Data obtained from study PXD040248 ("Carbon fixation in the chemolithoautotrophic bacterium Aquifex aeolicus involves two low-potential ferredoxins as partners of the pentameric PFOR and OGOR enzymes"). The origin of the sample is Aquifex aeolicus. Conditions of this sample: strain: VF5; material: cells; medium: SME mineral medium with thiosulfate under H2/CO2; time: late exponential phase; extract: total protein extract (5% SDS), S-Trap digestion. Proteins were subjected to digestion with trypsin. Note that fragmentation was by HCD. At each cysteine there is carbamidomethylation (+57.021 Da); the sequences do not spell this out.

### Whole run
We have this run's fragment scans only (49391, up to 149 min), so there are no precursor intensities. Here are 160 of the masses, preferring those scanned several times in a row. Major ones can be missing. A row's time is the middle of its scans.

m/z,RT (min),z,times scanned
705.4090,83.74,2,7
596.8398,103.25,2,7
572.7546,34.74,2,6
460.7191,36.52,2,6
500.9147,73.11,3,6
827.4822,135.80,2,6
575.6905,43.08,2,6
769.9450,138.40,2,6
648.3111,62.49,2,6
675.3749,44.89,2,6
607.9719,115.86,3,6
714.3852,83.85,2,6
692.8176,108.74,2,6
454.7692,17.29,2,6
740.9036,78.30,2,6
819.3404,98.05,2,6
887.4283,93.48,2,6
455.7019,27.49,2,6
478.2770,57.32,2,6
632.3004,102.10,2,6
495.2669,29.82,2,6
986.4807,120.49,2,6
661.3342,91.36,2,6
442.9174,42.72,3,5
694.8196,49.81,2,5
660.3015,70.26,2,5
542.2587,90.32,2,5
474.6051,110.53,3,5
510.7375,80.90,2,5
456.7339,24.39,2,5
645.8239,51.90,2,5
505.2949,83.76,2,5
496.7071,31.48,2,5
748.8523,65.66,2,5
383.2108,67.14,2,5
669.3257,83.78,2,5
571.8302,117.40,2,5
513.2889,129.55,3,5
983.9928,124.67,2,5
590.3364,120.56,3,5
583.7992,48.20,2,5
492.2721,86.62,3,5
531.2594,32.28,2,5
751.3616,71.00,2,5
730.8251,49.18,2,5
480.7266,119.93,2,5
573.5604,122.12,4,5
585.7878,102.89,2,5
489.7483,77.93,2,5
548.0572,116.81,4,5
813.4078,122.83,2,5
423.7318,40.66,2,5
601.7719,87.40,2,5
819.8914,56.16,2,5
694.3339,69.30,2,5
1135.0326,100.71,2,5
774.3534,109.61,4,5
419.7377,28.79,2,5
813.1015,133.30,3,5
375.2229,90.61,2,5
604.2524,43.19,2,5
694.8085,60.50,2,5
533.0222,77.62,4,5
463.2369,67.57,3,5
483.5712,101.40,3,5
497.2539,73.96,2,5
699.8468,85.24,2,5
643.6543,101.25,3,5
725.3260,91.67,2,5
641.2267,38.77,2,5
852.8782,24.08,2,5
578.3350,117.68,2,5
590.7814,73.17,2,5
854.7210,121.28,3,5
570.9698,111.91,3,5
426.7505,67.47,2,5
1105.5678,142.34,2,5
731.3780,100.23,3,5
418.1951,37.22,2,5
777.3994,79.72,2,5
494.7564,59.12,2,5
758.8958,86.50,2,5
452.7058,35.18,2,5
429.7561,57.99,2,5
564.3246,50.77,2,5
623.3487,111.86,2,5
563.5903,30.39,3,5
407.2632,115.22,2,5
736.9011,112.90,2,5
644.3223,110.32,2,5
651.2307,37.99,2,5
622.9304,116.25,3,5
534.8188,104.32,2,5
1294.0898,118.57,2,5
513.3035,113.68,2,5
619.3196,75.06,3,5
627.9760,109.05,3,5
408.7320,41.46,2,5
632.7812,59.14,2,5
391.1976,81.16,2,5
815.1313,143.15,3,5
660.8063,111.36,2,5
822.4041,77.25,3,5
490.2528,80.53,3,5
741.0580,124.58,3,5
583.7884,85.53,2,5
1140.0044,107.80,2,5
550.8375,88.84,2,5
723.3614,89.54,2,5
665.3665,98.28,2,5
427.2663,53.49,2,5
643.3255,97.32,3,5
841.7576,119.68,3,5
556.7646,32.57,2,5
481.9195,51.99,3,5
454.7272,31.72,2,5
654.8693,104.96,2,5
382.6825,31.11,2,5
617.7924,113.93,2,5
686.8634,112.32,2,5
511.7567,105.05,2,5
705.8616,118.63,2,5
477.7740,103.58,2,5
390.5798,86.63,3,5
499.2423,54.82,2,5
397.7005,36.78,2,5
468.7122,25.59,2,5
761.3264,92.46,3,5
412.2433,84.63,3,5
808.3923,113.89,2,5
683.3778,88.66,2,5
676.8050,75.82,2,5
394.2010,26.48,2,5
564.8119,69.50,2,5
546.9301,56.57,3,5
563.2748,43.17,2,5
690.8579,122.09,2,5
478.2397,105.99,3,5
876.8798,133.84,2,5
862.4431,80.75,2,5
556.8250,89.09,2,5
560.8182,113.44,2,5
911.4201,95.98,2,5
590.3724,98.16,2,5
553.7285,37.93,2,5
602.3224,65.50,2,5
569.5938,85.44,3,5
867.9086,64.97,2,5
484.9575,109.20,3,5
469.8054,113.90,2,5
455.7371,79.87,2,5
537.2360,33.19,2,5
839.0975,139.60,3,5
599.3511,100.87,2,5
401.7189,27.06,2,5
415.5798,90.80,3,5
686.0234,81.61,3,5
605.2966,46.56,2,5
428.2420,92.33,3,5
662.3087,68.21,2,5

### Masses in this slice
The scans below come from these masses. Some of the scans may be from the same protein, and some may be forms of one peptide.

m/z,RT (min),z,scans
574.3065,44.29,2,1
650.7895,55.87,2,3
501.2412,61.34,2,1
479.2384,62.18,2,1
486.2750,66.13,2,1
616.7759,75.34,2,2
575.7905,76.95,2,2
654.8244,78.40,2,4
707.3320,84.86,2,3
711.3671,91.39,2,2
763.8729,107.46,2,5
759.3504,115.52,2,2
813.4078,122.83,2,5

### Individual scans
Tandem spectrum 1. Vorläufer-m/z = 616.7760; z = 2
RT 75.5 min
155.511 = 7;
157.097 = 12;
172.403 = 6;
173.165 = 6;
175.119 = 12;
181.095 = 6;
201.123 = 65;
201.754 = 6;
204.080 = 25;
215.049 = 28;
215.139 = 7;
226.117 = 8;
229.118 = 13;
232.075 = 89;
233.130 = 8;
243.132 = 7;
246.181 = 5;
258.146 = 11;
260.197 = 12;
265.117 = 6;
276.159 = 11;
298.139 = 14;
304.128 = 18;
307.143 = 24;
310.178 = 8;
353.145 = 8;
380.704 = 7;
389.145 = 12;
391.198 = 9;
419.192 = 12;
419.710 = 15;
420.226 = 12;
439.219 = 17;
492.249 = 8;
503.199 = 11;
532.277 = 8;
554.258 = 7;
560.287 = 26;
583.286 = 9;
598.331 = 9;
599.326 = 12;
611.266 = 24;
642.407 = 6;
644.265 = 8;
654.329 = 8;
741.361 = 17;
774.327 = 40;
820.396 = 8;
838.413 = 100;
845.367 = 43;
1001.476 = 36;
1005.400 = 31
Labelled peaks:
838.41 y7
232.08 b2
1001.48 y8
204.08 a2
307.14 y2
741.36 y6
419.71 y7++
419.19 internal YPSA
420.23 y3
583.29 y4
532.28 internal PSAYL
820.40 y7-H2O
654.33 y5
Putative peptide: ACYPSAYLCK (near certain, 99%)
Protein: Universal stress protein Aq_178 (aq_178, O66565)

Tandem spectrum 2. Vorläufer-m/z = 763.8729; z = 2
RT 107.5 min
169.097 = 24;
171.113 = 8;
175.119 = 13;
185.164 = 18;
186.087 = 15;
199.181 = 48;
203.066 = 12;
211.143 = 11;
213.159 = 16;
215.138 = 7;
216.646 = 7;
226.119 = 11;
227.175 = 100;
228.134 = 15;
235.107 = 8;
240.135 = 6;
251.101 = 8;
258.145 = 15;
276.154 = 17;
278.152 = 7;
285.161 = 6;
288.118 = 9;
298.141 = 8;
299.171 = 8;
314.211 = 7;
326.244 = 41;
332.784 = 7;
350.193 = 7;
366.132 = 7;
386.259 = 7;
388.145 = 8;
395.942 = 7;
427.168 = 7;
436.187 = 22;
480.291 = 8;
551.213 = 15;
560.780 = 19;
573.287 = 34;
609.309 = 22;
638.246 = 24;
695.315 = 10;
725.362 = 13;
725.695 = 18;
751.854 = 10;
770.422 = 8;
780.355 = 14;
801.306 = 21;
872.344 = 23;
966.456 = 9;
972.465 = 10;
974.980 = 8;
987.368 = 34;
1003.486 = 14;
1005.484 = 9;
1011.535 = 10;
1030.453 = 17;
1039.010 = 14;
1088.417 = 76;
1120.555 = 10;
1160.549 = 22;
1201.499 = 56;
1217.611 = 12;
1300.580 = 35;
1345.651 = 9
Labelled peaks:
227.18 b2
1088.42 y9
1201.50 y10
199.18 a2
326.24 b3
1300.58 y11
987.37 y8
638.25 y5
872.34 y7
436.19 y3
801.31 y6
185.16 internal LV-CO
276.15 y2
213.16 internal LV
258.15 y2-H2O
551.21 y4
203.07 internal SD
288.12 internal TDA
235.11 internal AY
251.10 internal YS
215.14 internal LT
366.13 internal YSD
Putative peptide: LLVLTDAYSDCEK (near certain, 99%)
Protein: Universal stress protein Aq_178 (aq_178, O66565)

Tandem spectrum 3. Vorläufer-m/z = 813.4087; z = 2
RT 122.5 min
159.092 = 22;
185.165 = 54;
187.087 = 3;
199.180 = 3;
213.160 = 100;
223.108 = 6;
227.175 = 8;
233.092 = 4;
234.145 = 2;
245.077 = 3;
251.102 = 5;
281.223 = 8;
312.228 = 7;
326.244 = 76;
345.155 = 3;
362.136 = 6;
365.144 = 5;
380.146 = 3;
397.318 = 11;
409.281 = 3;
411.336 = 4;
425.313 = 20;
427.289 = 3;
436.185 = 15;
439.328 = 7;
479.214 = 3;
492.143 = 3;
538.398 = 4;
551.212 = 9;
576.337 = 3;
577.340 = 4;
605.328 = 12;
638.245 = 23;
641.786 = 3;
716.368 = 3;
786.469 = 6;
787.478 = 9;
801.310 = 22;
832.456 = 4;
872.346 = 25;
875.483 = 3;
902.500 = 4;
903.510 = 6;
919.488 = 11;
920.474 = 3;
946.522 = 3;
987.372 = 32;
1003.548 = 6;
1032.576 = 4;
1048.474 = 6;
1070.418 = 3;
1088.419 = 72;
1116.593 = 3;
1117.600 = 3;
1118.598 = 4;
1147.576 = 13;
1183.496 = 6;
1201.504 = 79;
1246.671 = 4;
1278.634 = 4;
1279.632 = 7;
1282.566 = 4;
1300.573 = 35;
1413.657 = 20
Compared with scan 2, the neutral mass is about 99.07 Da heavier. The peaks in common include scan 2's y4, y5, y6, y7, y8, y9, y10 and y11. Shifted by that mass: scan 2's b2 to 326.24 (b3 here), b3 to 425.31 (b4 here).
Labelled peaks:
213.16 b2
1201.50 y10
326.24 b3
1088.42 y9
185.17 a2
1300.57 y11
987.37 y8
872.35 y7
638.25 y5
801.31 y6
425.31 b4
1413.66 y12
436.19 y3
397.32 a4
551.21 y4
227.18 internal LL
439.33 internal LLVL
1183.50 y10-H2O
538.40 b5
1282.57 y11-H2O
1070.42 y9-H2O
199.18 internal LL-CO
641.79 y11-H2O++
492.14 internal SDCE
427.29 internal LVLT
Putative peptide: VLLVLTDAYSDCEK (near certain, 99%)
Protein: Universal stress protein Aq_178 (aq_178, O66565)
Apparently also in the isolation window: YSEVDLSVQPDFVK (2+, m/z 813.41): b2 251.10, b3 380.15, b4 479.21, y5 605.33, y7 832.46, y8 919.49, y9 1032.58, y11 1246.67

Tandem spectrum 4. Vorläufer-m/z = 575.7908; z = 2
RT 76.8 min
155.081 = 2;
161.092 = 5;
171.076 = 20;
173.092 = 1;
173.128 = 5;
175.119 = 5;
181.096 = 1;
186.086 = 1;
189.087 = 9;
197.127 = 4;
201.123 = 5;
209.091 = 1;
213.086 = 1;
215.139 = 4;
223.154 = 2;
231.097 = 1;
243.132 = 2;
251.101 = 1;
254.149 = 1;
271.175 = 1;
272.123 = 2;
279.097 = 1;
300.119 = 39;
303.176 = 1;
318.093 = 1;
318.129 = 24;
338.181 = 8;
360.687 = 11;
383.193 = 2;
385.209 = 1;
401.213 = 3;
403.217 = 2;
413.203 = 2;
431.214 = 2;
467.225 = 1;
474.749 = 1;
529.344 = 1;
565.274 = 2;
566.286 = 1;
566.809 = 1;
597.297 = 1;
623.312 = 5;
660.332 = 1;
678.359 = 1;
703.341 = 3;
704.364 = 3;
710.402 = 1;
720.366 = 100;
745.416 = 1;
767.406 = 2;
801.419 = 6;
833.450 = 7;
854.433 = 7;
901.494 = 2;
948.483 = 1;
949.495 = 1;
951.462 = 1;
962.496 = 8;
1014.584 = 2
Labelled peaks:
720.37 y6
300.12 b3-H2O
318.13 b3
171.08 b2-H2O
360.69 y6++
189.09 b2
338.18 y2
962.50 y8
833.45 y7
623.31 y5
161.09 a2
175.12 y1
215.14 internal EI-CO
703.34 y6-NH3
403.22 a4
413.20 b4-H2O
431.21 b4
383.19 internal PGVE
155.08 internal PG
243.13 internal EI
254.15 internal PGV
231.10 internal TE
467.23 y3
213.09 internal TE-H2O
Putative peptide: STEIPGVEYR (near certain, 99%)
Protein: Universal stress protein Aq_178 (aq_178, O66565)

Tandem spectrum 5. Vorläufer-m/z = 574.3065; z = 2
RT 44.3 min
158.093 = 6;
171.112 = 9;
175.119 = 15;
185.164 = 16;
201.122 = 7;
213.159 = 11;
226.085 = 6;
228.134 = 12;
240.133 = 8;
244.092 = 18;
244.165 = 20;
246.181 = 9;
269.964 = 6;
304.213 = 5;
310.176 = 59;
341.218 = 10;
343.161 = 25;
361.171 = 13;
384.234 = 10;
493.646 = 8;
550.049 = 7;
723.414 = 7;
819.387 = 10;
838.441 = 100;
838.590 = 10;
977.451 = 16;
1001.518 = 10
Labelled peaks: -
Putative peptide: unassigned

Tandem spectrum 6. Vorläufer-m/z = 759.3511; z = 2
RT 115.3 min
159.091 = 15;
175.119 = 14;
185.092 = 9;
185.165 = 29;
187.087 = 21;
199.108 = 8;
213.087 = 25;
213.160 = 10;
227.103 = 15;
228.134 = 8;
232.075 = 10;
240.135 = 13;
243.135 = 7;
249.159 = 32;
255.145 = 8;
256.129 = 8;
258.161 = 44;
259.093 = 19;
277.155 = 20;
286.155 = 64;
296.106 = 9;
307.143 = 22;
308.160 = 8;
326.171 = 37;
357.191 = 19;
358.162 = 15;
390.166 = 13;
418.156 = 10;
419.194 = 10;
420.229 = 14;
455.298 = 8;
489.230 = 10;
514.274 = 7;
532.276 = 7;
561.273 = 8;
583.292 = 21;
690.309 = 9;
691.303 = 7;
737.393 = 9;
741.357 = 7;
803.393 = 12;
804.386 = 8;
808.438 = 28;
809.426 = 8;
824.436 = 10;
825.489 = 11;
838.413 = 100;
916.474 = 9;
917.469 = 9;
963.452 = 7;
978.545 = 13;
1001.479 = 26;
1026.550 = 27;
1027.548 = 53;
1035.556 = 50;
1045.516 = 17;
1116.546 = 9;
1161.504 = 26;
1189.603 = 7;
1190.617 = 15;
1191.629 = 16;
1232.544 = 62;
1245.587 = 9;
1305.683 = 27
Compared with scan 1, this peptide measures about 285.15 Da heavier. The peaks in common include scan 1's y2, y3, y4, y6, y7 and y8.
Labelled peaks:
838.41 y7
286.16 b2
1232.54 y10
258.16 a2
1001.48 y8
1161.50 y9
307.14 y2
583.29 y4
357.19 b3
159.09 immonium W
420.23 y3
419.19 internal YPSA
418.16 internal WAC
256.13 internal PSA
741.36 y6
532.28 internal PSAYL
Putative peptide: VWACYPSAYLCK (near certain, 99%)
Protein: Universal stress protein Aq_178 (aq_178, O66565)

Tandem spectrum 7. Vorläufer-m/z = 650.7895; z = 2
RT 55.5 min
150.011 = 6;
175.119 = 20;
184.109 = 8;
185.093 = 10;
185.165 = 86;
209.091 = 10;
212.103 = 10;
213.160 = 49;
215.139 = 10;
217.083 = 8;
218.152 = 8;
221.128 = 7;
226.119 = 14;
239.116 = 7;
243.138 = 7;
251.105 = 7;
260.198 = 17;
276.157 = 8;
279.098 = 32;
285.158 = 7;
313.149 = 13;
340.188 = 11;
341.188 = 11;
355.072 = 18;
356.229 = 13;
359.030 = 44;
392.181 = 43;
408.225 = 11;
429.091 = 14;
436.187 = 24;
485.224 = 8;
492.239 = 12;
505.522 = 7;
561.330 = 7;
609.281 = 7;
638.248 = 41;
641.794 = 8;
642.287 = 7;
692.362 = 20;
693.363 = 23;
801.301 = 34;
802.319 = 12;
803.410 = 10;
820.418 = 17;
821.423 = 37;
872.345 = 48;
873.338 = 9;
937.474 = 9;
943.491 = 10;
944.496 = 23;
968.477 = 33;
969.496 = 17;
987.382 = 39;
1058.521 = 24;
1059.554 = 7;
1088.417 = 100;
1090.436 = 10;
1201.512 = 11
Relative to scan 2, this peptide measures about 226.17 Da lighter. Shared peaks include scan 2's y2, y3, y5, y6, y7, y8, y9 and y10.
Labelled peaks:
1088.42 y9
185.17 a2
213.16 b2
872.35 y7
638.25 y5
987.38 y8
801.30 y6
436.19 y3
1201.51 y10
215.14 internal LT
217.08 internal TD
276.16 y2
641.79 prec-H2O++
642.29 prec-NH3++
251.11 internal YS
Putative peptide: VLTDAYSDCEK (near certain, 99%)
Protein: Universal stress protein Aq_178 (aq_178, O66565)

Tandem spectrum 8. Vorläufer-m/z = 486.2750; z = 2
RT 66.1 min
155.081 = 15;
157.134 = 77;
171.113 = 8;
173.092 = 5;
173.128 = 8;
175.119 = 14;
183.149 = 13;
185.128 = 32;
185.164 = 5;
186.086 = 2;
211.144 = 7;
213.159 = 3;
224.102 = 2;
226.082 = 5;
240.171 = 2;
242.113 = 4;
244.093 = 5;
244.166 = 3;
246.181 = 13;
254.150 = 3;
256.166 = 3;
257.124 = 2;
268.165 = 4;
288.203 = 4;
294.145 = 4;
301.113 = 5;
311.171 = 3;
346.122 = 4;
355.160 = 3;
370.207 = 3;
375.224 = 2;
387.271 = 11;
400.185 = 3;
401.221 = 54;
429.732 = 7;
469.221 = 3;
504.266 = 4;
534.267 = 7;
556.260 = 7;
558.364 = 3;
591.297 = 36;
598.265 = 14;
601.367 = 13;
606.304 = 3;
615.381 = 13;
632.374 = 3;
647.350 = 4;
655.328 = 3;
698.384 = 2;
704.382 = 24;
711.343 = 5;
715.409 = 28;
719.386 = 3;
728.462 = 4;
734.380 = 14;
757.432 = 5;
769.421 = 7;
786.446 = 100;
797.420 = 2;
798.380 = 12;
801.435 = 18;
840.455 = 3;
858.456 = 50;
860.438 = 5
Labelled peaks:
401.22 y7++
858.46 y8
591.30 y5
704.38 y6
801.44 y7
246.18 y2
171.11 b2
556.26 internal PLSEE
429.73 y8++
346.12 internal SEE
504.27 y4
268.17 b3
655.33 internal PLSEEV
375.22 y3
240.17 a3
Putative peptide: IGPLSEEVK (near certain, 99%)
Protein: Universal stress protein Aq_178 (aq_178, O66565)

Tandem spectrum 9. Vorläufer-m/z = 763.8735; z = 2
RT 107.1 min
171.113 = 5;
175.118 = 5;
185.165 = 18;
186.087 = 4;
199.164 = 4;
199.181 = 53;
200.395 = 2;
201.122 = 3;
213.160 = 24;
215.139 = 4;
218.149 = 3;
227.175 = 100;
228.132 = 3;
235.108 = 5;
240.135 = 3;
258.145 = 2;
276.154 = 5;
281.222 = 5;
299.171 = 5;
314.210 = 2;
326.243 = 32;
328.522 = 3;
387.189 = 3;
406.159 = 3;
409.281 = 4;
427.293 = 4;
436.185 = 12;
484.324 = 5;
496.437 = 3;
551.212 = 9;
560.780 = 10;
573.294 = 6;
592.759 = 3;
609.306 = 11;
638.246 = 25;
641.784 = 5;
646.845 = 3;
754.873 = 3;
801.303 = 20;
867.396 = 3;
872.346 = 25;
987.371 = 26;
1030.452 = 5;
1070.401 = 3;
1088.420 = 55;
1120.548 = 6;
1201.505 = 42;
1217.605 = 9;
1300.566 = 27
Same precursor as scan 2 and at about the same time. The peaks in common include scan 2's y4, y5, y6, y7, y8, y9, y10 and y11.
Labelled peaks:
227.18 b2
1088.42 y9
199.18 a2
1201.51 y10
326.24 b3
1300.57 y11
987.37 y8
638.25 y5
872.35 y7
213.16 internal LV
801.30 y6
185.17 internal LV-CO
436.19 y3
551.21 y4
276.15 y2
235.11 internal AY
641.78 y11-H2O++
215.14 internal LT
427.29 internal LVLT
1070.40 y9-H2O
754.87 prec-H2O++
258.15 y2-H2O
Putative peptide: LLVLTDAYSDCEK (near certain, 99%)
Protein: Universal stress protein Aq_178 (aq_178, O66565)

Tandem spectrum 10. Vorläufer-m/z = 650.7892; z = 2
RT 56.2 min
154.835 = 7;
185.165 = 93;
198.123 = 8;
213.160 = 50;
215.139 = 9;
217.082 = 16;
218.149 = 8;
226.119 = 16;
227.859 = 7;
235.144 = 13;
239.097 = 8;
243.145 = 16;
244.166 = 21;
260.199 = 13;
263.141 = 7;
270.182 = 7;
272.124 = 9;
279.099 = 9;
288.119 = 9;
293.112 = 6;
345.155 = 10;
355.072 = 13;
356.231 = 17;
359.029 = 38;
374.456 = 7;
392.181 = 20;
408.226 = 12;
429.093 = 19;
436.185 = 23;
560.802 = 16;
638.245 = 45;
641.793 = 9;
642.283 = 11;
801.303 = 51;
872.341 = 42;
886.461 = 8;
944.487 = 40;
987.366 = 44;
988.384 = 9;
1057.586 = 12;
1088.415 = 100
Same precursor as scan 7. The peaks in common include that scan's b2, y3, y5, y6, y7, y8 and y9.
Labelled peaks:
1088.42 y9
185.17 a2
801.30 y6
213.16 b2
638.25 y5
987.37 y8
872.34 y7
436.19 y3
217.08 internal TD
642.28 prec-NH3++
288.12 internal TDA
215.14 internal LT
Putative peptide: VLTDAYSDCEK (near certain, 99%)
Protein: Universal stress protein Aq_178 (aq_178, O66565)

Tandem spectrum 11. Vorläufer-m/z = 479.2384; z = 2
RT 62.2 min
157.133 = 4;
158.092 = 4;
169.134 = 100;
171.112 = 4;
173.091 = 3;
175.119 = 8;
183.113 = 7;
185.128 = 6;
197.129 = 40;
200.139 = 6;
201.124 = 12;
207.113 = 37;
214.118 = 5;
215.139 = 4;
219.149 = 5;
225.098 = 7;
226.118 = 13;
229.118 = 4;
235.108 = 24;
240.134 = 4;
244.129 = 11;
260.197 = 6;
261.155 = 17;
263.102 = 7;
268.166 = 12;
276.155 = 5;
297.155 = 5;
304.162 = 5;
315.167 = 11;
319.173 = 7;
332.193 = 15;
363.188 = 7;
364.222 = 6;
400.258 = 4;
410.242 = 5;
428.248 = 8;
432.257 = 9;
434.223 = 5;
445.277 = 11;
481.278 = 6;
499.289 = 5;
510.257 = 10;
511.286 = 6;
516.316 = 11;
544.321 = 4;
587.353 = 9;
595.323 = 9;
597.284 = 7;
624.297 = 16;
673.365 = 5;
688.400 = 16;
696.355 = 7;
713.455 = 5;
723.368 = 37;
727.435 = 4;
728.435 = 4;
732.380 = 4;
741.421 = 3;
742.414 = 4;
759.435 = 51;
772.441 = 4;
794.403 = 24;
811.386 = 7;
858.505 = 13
Labelled peaks:
723.37 y6
207.11 a2
794.40 y7
235.11 b2
624.30 y5
510.26 y4
363.19 y3
276.16 y2
Putative peptide: YAVNFSEK (near certain, 99%)
Protein: Universal stress protein Aq_178 (aq_178, O66565)

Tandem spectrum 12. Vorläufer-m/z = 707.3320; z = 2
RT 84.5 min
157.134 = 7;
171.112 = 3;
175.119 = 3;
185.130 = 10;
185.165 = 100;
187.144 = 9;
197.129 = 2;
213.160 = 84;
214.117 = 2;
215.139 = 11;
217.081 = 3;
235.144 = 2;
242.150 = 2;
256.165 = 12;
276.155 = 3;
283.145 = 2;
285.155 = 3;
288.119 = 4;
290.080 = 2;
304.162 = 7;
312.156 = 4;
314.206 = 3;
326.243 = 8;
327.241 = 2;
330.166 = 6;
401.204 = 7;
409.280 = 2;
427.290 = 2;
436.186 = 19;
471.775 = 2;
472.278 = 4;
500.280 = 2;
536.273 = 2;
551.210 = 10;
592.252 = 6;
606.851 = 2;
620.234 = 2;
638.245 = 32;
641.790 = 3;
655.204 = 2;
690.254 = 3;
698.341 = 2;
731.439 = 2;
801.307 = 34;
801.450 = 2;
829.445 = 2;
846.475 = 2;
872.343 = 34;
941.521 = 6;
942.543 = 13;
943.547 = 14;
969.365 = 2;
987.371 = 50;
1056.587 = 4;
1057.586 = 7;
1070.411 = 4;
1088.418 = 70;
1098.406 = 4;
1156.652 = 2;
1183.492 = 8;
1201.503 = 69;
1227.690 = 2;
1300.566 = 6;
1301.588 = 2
Against scan 2, the neutral mass is about 113.08 Da lighter. Recurring here: scan 2's y4, y5, y6, y7, y8, y9, y10 and y11. Shifted by that mass: scan 2's b3 to 213.16 (b2 here).
Labelled peaks:
185.17 a2
213.16 b2
1088.42 y9
1201.50 y10
987.37 y8
801.31 y6
872.34 y7
638.25 y5
436.19 y3
215.14 internal LT
551.21 y4
187.14 internal LT-CO
326.24 b3
1183.49 y10-H2O
401.20 internal LTDA
330.17 internal LTD
592.25 y10-H2O++
1300.57 y11
1070.41 y9-H2O
312.16 internal LTD-H2O
288.12 internal TDA
217.08 internal TD
276.16 y2
314.21 internal VLT
427.29 b4
620.23 y5-H2O
197.13 internal LT-H2O
290.08 internal CE
409.28 b4-H2O
969.37 y8-H2O
Putative peptide: LVLTDAYSDCEK (near certain, 99%)
Protein: Universal stress protein Aq_178 (aq_178, O66565)

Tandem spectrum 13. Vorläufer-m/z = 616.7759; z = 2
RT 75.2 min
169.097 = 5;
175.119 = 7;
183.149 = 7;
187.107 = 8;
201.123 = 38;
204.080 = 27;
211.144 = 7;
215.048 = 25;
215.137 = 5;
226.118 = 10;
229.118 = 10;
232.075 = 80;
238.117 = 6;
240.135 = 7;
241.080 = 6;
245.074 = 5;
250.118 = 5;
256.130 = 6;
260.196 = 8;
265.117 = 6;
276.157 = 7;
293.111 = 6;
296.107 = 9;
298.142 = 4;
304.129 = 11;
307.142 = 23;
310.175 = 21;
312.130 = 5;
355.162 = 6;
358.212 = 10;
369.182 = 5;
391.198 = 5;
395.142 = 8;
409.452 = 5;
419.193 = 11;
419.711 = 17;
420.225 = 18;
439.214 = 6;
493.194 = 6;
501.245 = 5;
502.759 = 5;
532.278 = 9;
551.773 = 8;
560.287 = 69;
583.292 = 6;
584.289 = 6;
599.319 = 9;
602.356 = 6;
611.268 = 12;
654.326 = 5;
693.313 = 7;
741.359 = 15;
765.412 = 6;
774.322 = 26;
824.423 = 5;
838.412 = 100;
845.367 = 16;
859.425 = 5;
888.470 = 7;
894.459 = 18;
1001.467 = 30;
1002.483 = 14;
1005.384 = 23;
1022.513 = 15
The same precursor as scan 1 and at about the same time. Shared peaks include scan 1's y2, y3, y4, y5, y6, y7, y7++ and y8.
Labelled peaks:
838.41 y7
232.08 b2
1001.47 y8
204.08 a2
307.14 y2
420.23 y3
419.71 y7++
741.36 y6
419.19 internal YPSA
532.28 internal PSAYL
395.14 b3
583.29 y4
256.13 internal PSA
238.12 internal PSA-H2O
654.33 y5
501.25 y8++
Putative peptide: ACYPSAYLCK (near certain, 99%)
Protein: Universal stress protein Aq_178 (aq_178, O66565)

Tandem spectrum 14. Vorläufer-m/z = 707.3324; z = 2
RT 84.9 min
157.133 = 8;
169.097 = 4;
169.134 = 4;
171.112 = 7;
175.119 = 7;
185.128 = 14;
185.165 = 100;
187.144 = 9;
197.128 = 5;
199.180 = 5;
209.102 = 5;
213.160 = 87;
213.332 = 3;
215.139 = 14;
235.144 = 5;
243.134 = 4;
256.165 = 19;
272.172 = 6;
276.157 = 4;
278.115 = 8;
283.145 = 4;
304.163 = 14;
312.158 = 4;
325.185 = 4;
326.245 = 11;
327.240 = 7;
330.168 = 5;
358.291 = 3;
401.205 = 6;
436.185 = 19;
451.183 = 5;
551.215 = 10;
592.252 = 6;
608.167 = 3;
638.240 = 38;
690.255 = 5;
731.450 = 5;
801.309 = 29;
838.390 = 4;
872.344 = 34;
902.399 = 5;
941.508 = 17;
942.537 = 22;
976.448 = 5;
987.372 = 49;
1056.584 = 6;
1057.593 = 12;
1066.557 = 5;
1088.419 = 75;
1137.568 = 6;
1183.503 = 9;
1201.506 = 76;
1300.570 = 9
The same precursor as scan 12 and at about the same time. Shared peaks include that scan's y4, y5, y6, y7, y8, y9, y10 and y11.
Labelled peaks:
185.17 a2
213.16 b2
1201.51 y10
1088.42 y9
987.37 y8
638.24 y5
872.34 y7
801.31 y6
436.19 y3
215.14 internal LT
326.25 b3
551.22 y4
1183.50 y10-H2O
1300.57 y11
187.14 internal LT-CO
592.25 y10-H2O++
401.21 internal LTDA
330.17 internal LTD
451.18 internal TDAY
197.13 internal LT-H2O
312.16 internal LTD-H2O
276.16 y2
Putative peptide: LVLTDAYSDCEK (near certain, 99%)
Protein: Universal stress protein Aq_178 (aq_178, O66565)

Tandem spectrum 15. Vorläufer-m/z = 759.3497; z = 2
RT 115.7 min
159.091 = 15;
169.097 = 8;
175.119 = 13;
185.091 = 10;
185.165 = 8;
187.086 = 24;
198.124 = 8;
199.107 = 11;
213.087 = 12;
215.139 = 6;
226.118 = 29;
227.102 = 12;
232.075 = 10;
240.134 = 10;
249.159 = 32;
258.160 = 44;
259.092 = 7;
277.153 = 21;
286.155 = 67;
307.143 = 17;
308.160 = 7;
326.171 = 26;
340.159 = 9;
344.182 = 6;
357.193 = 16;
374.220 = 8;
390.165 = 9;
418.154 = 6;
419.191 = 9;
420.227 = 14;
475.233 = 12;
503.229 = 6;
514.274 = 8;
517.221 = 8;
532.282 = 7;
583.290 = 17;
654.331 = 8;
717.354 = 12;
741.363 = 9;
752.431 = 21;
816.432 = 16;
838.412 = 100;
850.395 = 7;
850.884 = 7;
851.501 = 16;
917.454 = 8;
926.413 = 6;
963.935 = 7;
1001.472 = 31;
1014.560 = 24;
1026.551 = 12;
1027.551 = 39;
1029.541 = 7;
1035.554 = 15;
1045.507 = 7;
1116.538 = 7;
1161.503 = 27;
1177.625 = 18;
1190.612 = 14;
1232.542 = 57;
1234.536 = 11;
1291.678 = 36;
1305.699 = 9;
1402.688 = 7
Same precursor as scan 6 and at about the same time. Recurring here: that scan's y2, y3, y4, y6, y7, y8, y9 and y10.
Labelled peaks:
838.41 y7
286.16 b2
1232.54 y10
258.16 a2
249.16 internal YL-CO
1001.47 y8
1161.50 y9
277.15 internal YL
307.14 y2
583.29 y4
357.19 b3
159.09 immonium W
420.23 y3
232.08 internal AC
185.09 internal PS
741.36 y6
419.19 internal YPSA
517.22 b4
654.33 y5
418.15 internal WAC
Putative peptide: VWACYPSAYLCK (near certain, 99%)
Protein: Universal stress protein Aq_178 (aq_178, O66565)

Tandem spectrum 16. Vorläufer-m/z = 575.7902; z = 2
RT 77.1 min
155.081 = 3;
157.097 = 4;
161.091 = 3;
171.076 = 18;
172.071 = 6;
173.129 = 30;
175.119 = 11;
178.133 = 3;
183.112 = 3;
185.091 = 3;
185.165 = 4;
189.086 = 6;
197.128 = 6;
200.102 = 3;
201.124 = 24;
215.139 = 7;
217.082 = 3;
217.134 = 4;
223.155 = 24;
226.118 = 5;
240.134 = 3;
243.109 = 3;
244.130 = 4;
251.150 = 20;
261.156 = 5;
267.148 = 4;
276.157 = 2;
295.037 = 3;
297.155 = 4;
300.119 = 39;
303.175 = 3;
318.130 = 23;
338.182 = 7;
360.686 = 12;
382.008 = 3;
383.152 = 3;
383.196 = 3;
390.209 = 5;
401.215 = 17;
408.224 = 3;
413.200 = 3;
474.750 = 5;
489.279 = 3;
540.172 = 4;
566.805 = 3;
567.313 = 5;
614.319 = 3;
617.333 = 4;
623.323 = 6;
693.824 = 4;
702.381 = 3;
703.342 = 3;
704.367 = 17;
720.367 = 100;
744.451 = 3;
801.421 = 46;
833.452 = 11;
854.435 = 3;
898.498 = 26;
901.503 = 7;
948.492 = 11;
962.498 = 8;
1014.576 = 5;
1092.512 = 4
Same precursor as scan 4 and at about the same time. Shared peaks include scan 4's b2, b3, y1, y2, y6, y6++, y7 and y8.
Labelled peaks:
720.37 y6
300.12 b3-H2O
318.13 b3
171.08 b2-H2O
360.69 y6++
175.12 y1
833.45 y7
962.50 y8
338.18 y2
189.09 b2
157.10 internal GV
161.09 a2
408.22 y7-H2O++
155.08 internal PG
413.20 b4-H2O
703.34 y6-NH3
Putative peptide: STEIPGVEYR (near certain, 99%)
Protein: Universal stress protein Aq_178 (aq_178, O66565)

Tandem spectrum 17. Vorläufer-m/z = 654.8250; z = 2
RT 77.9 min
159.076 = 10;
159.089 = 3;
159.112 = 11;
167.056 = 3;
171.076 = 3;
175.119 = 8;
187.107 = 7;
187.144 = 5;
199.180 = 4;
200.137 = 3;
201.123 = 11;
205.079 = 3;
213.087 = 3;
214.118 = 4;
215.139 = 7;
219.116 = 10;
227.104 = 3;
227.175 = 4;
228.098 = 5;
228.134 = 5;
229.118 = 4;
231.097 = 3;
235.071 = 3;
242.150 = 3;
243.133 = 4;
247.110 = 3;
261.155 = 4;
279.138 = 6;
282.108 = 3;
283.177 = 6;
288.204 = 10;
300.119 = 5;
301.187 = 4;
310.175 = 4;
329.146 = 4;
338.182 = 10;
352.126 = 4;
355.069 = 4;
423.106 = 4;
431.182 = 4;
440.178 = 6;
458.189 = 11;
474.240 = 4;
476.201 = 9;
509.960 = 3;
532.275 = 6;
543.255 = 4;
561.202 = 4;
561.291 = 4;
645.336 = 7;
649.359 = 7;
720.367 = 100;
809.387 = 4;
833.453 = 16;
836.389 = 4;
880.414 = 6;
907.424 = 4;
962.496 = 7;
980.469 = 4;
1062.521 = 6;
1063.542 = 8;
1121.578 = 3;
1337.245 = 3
Against scan 4, the neutral mass is about 158.07 Da heavier. Shared peaks include that scan's y1, y2, y6, y7 and y8. Moved by the same mass: scan 4's b3 to 476.20 (b5 here).
Labelled peaks:
720.37 y6
833.45 y7
458.19 b5-H2O
201.12 internal VE-CO
338.18 y2
159.08 b2
476.20 b5
1063.54 y9
175.12 y1
962.50 y8
215.14 internal EI-CO
532.28 y9++
228.10 b3-H2O
329.15 b4-H2O
229.12 internal VE
243.13 internal EI
213.09 internal TE-H2O
231.10 internal TE
Putative peptide: TGSTEIPGVEYR (near certain, 99%)
Protein: Universal stress protein Aq_178 (aq_178, O66565)

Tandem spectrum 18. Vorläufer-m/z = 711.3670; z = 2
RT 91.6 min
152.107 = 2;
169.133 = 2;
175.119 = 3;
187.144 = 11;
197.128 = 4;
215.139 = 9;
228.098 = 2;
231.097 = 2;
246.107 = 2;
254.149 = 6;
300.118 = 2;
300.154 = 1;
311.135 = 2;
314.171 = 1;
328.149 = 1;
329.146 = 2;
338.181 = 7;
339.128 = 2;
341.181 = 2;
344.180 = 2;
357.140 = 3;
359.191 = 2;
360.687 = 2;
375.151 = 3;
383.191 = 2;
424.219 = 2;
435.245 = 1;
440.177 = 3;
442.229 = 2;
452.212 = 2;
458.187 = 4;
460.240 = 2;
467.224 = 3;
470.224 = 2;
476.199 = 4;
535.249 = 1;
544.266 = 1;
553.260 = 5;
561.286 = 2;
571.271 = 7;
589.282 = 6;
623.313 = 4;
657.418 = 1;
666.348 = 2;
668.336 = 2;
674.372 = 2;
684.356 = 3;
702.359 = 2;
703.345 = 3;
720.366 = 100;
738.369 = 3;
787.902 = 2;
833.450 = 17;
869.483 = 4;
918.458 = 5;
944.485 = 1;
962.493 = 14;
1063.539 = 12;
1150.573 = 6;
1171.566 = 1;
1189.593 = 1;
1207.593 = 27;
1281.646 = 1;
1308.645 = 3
Compared with scan 17, this peptide measures about 113.08 Da heavier. The peaks in common include scan 17's y1, y2, y6, y7, y8 and y9. Shifted by that mass: scan 17's b5 to 589.28 (b6 here).
Labelled peaks:
720.37 y6
1207.59 y11
833.45 y7
962.49 y8
1063.54 y9
187.14 a2
215.14 b2
338.18 y2
571.27 b6-H2O
254.15 b3-H2O
589.28 b6
1150.57 y10
623.31 y5
197.13 b2-H2O
467.22 y3
175.12 y1
375.15 internal GSTE
703.35 y6-NH3
1308.65 y12
684.36 b7-H2O
231.10 internal TE
702.36 b7
228.10 internal TGS-H2O
360.69 y6++
674.37 a7
442.23 b5-H2O
341.18 b4-H2O
344.18 internal TEI
246.11 internal TGS
561.29 a6
383.19 internal PGVE
460.24 b5
359.19 b4
944.49 y8-H2O
1189.59 y11-H2O
Putative peptide: LTGSTEIPGVEYR (near certain, 99%)
Protein: Universal stress protein Aq_178 (aq_178, O66565)

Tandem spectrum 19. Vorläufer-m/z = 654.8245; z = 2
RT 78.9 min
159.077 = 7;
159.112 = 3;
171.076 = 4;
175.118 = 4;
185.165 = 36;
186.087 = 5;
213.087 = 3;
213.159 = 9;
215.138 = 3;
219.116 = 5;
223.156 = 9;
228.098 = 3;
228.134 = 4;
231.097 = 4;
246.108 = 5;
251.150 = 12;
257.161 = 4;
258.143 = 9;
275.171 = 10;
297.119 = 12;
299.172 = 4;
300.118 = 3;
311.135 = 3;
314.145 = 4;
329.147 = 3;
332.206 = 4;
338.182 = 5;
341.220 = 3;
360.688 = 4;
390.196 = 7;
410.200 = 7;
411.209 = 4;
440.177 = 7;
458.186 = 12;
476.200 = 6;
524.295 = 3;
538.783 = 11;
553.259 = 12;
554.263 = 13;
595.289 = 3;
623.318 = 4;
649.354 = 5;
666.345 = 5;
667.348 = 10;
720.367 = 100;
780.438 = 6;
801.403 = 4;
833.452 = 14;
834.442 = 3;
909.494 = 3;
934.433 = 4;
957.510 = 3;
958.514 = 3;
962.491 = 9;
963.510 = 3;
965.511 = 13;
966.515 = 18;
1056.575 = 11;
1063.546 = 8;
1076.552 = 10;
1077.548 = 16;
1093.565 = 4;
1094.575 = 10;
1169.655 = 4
Same precursor as scan 17. Recurring here: scan 17's b2, b5, y1, y2, y6, y7, y8 and y9.
Labelled peaks:
720.37 y6
833.45 y7
458.19 b5-H2O
962.49 y8
1063.55 y9
159.08 b2
476.20 b5
338.18 y2
246.11 b3
175.12 y1
360.69 y6++
623.32 y5
595.29 y11-H2O++
329.15 b4-H2O
228.10 b3-H2O
Putative peptide: TGSTEIPGVEYR (near certain, 99%)
Protein: Universal stress protein Aq_178 (aq_178, O66565)

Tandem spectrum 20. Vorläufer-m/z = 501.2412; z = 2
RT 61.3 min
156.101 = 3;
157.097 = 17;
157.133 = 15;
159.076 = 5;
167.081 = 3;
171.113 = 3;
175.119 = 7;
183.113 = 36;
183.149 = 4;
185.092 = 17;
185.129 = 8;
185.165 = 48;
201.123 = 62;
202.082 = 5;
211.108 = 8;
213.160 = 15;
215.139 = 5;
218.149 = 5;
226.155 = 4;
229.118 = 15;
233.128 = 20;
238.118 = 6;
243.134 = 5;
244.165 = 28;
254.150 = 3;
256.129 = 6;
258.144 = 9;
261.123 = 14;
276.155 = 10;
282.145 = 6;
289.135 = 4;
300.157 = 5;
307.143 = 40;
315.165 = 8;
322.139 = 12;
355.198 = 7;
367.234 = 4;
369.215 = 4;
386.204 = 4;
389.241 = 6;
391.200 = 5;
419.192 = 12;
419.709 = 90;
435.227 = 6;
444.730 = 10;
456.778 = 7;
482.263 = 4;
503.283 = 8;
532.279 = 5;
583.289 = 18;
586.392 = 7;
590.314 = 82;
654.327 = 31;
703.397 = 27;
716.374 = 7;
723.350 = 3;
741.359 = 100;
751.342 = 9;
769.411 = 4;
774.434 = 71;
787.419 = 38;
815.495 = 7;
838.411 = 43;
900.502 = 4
Against scan 13, the neutral mass is about 231.07 Da lighter. The peaks in common include scan 13's y2, y4, y5, y6, y7 and y7++.
Labelled peaks:
741.36 y6
419.71 y7++
838.41 y7
307.14 y2
654.33 y5
233.13 a2
583.29 y4
261.12 b2
419.19 b4
322.14 internal SAY
256.13 internal PSA
238.12 internal PSA-H2O
391.20 a4
532.28 internal PSAYL
289.14 y2-H2O
723.35 y6-H2O
Putative peptide: YPSAYLCK (near certain, 99%)
Protein: Universal stress protein Aq_178 (aq_178, O66565)

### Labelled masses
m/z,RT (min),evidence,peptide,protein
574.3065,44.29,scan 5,unlabelled,-
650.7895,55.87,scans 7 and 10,VLTDAYSDCEK,aq_178
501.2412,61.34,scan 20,YPSAYLCK,aq_178
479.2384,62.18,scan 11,YAVNFSEK,aq_178
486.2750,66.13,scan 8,IGPLSEEVK,aq_178
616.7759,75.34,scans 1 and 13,ACYPSAYLCK,aq_178
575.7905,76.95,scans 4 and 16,STEIPGVEYR,aq_178
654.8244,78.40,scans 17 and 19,TGSTEIPGVEYR,aq_178
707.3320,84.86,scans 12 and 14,LVLTDAYSDCEK,aq_178
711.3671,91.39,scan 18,LTGSTEIPGVEYR,aq_178
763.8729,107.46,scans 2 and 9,LLVLTDAYSDCEK,aq_178
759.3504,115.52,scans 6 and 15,VWACYPSAYLCK,aq_178
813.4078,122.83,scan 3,VLLVLTDAYSDCEK,aq_178

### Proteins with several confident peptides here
- Scans 1, 2, 3, 4, 6, 7, 8, 9, 10, 11, 12, 13, 14, 15, 16, 17, 18, 19 and 20: 12 peptides of Universal stress protein Aq_178 (aq_178, O66565). These scans cover residues 3-16, 20-27, 78-99 and 111-122 of its 135 residues.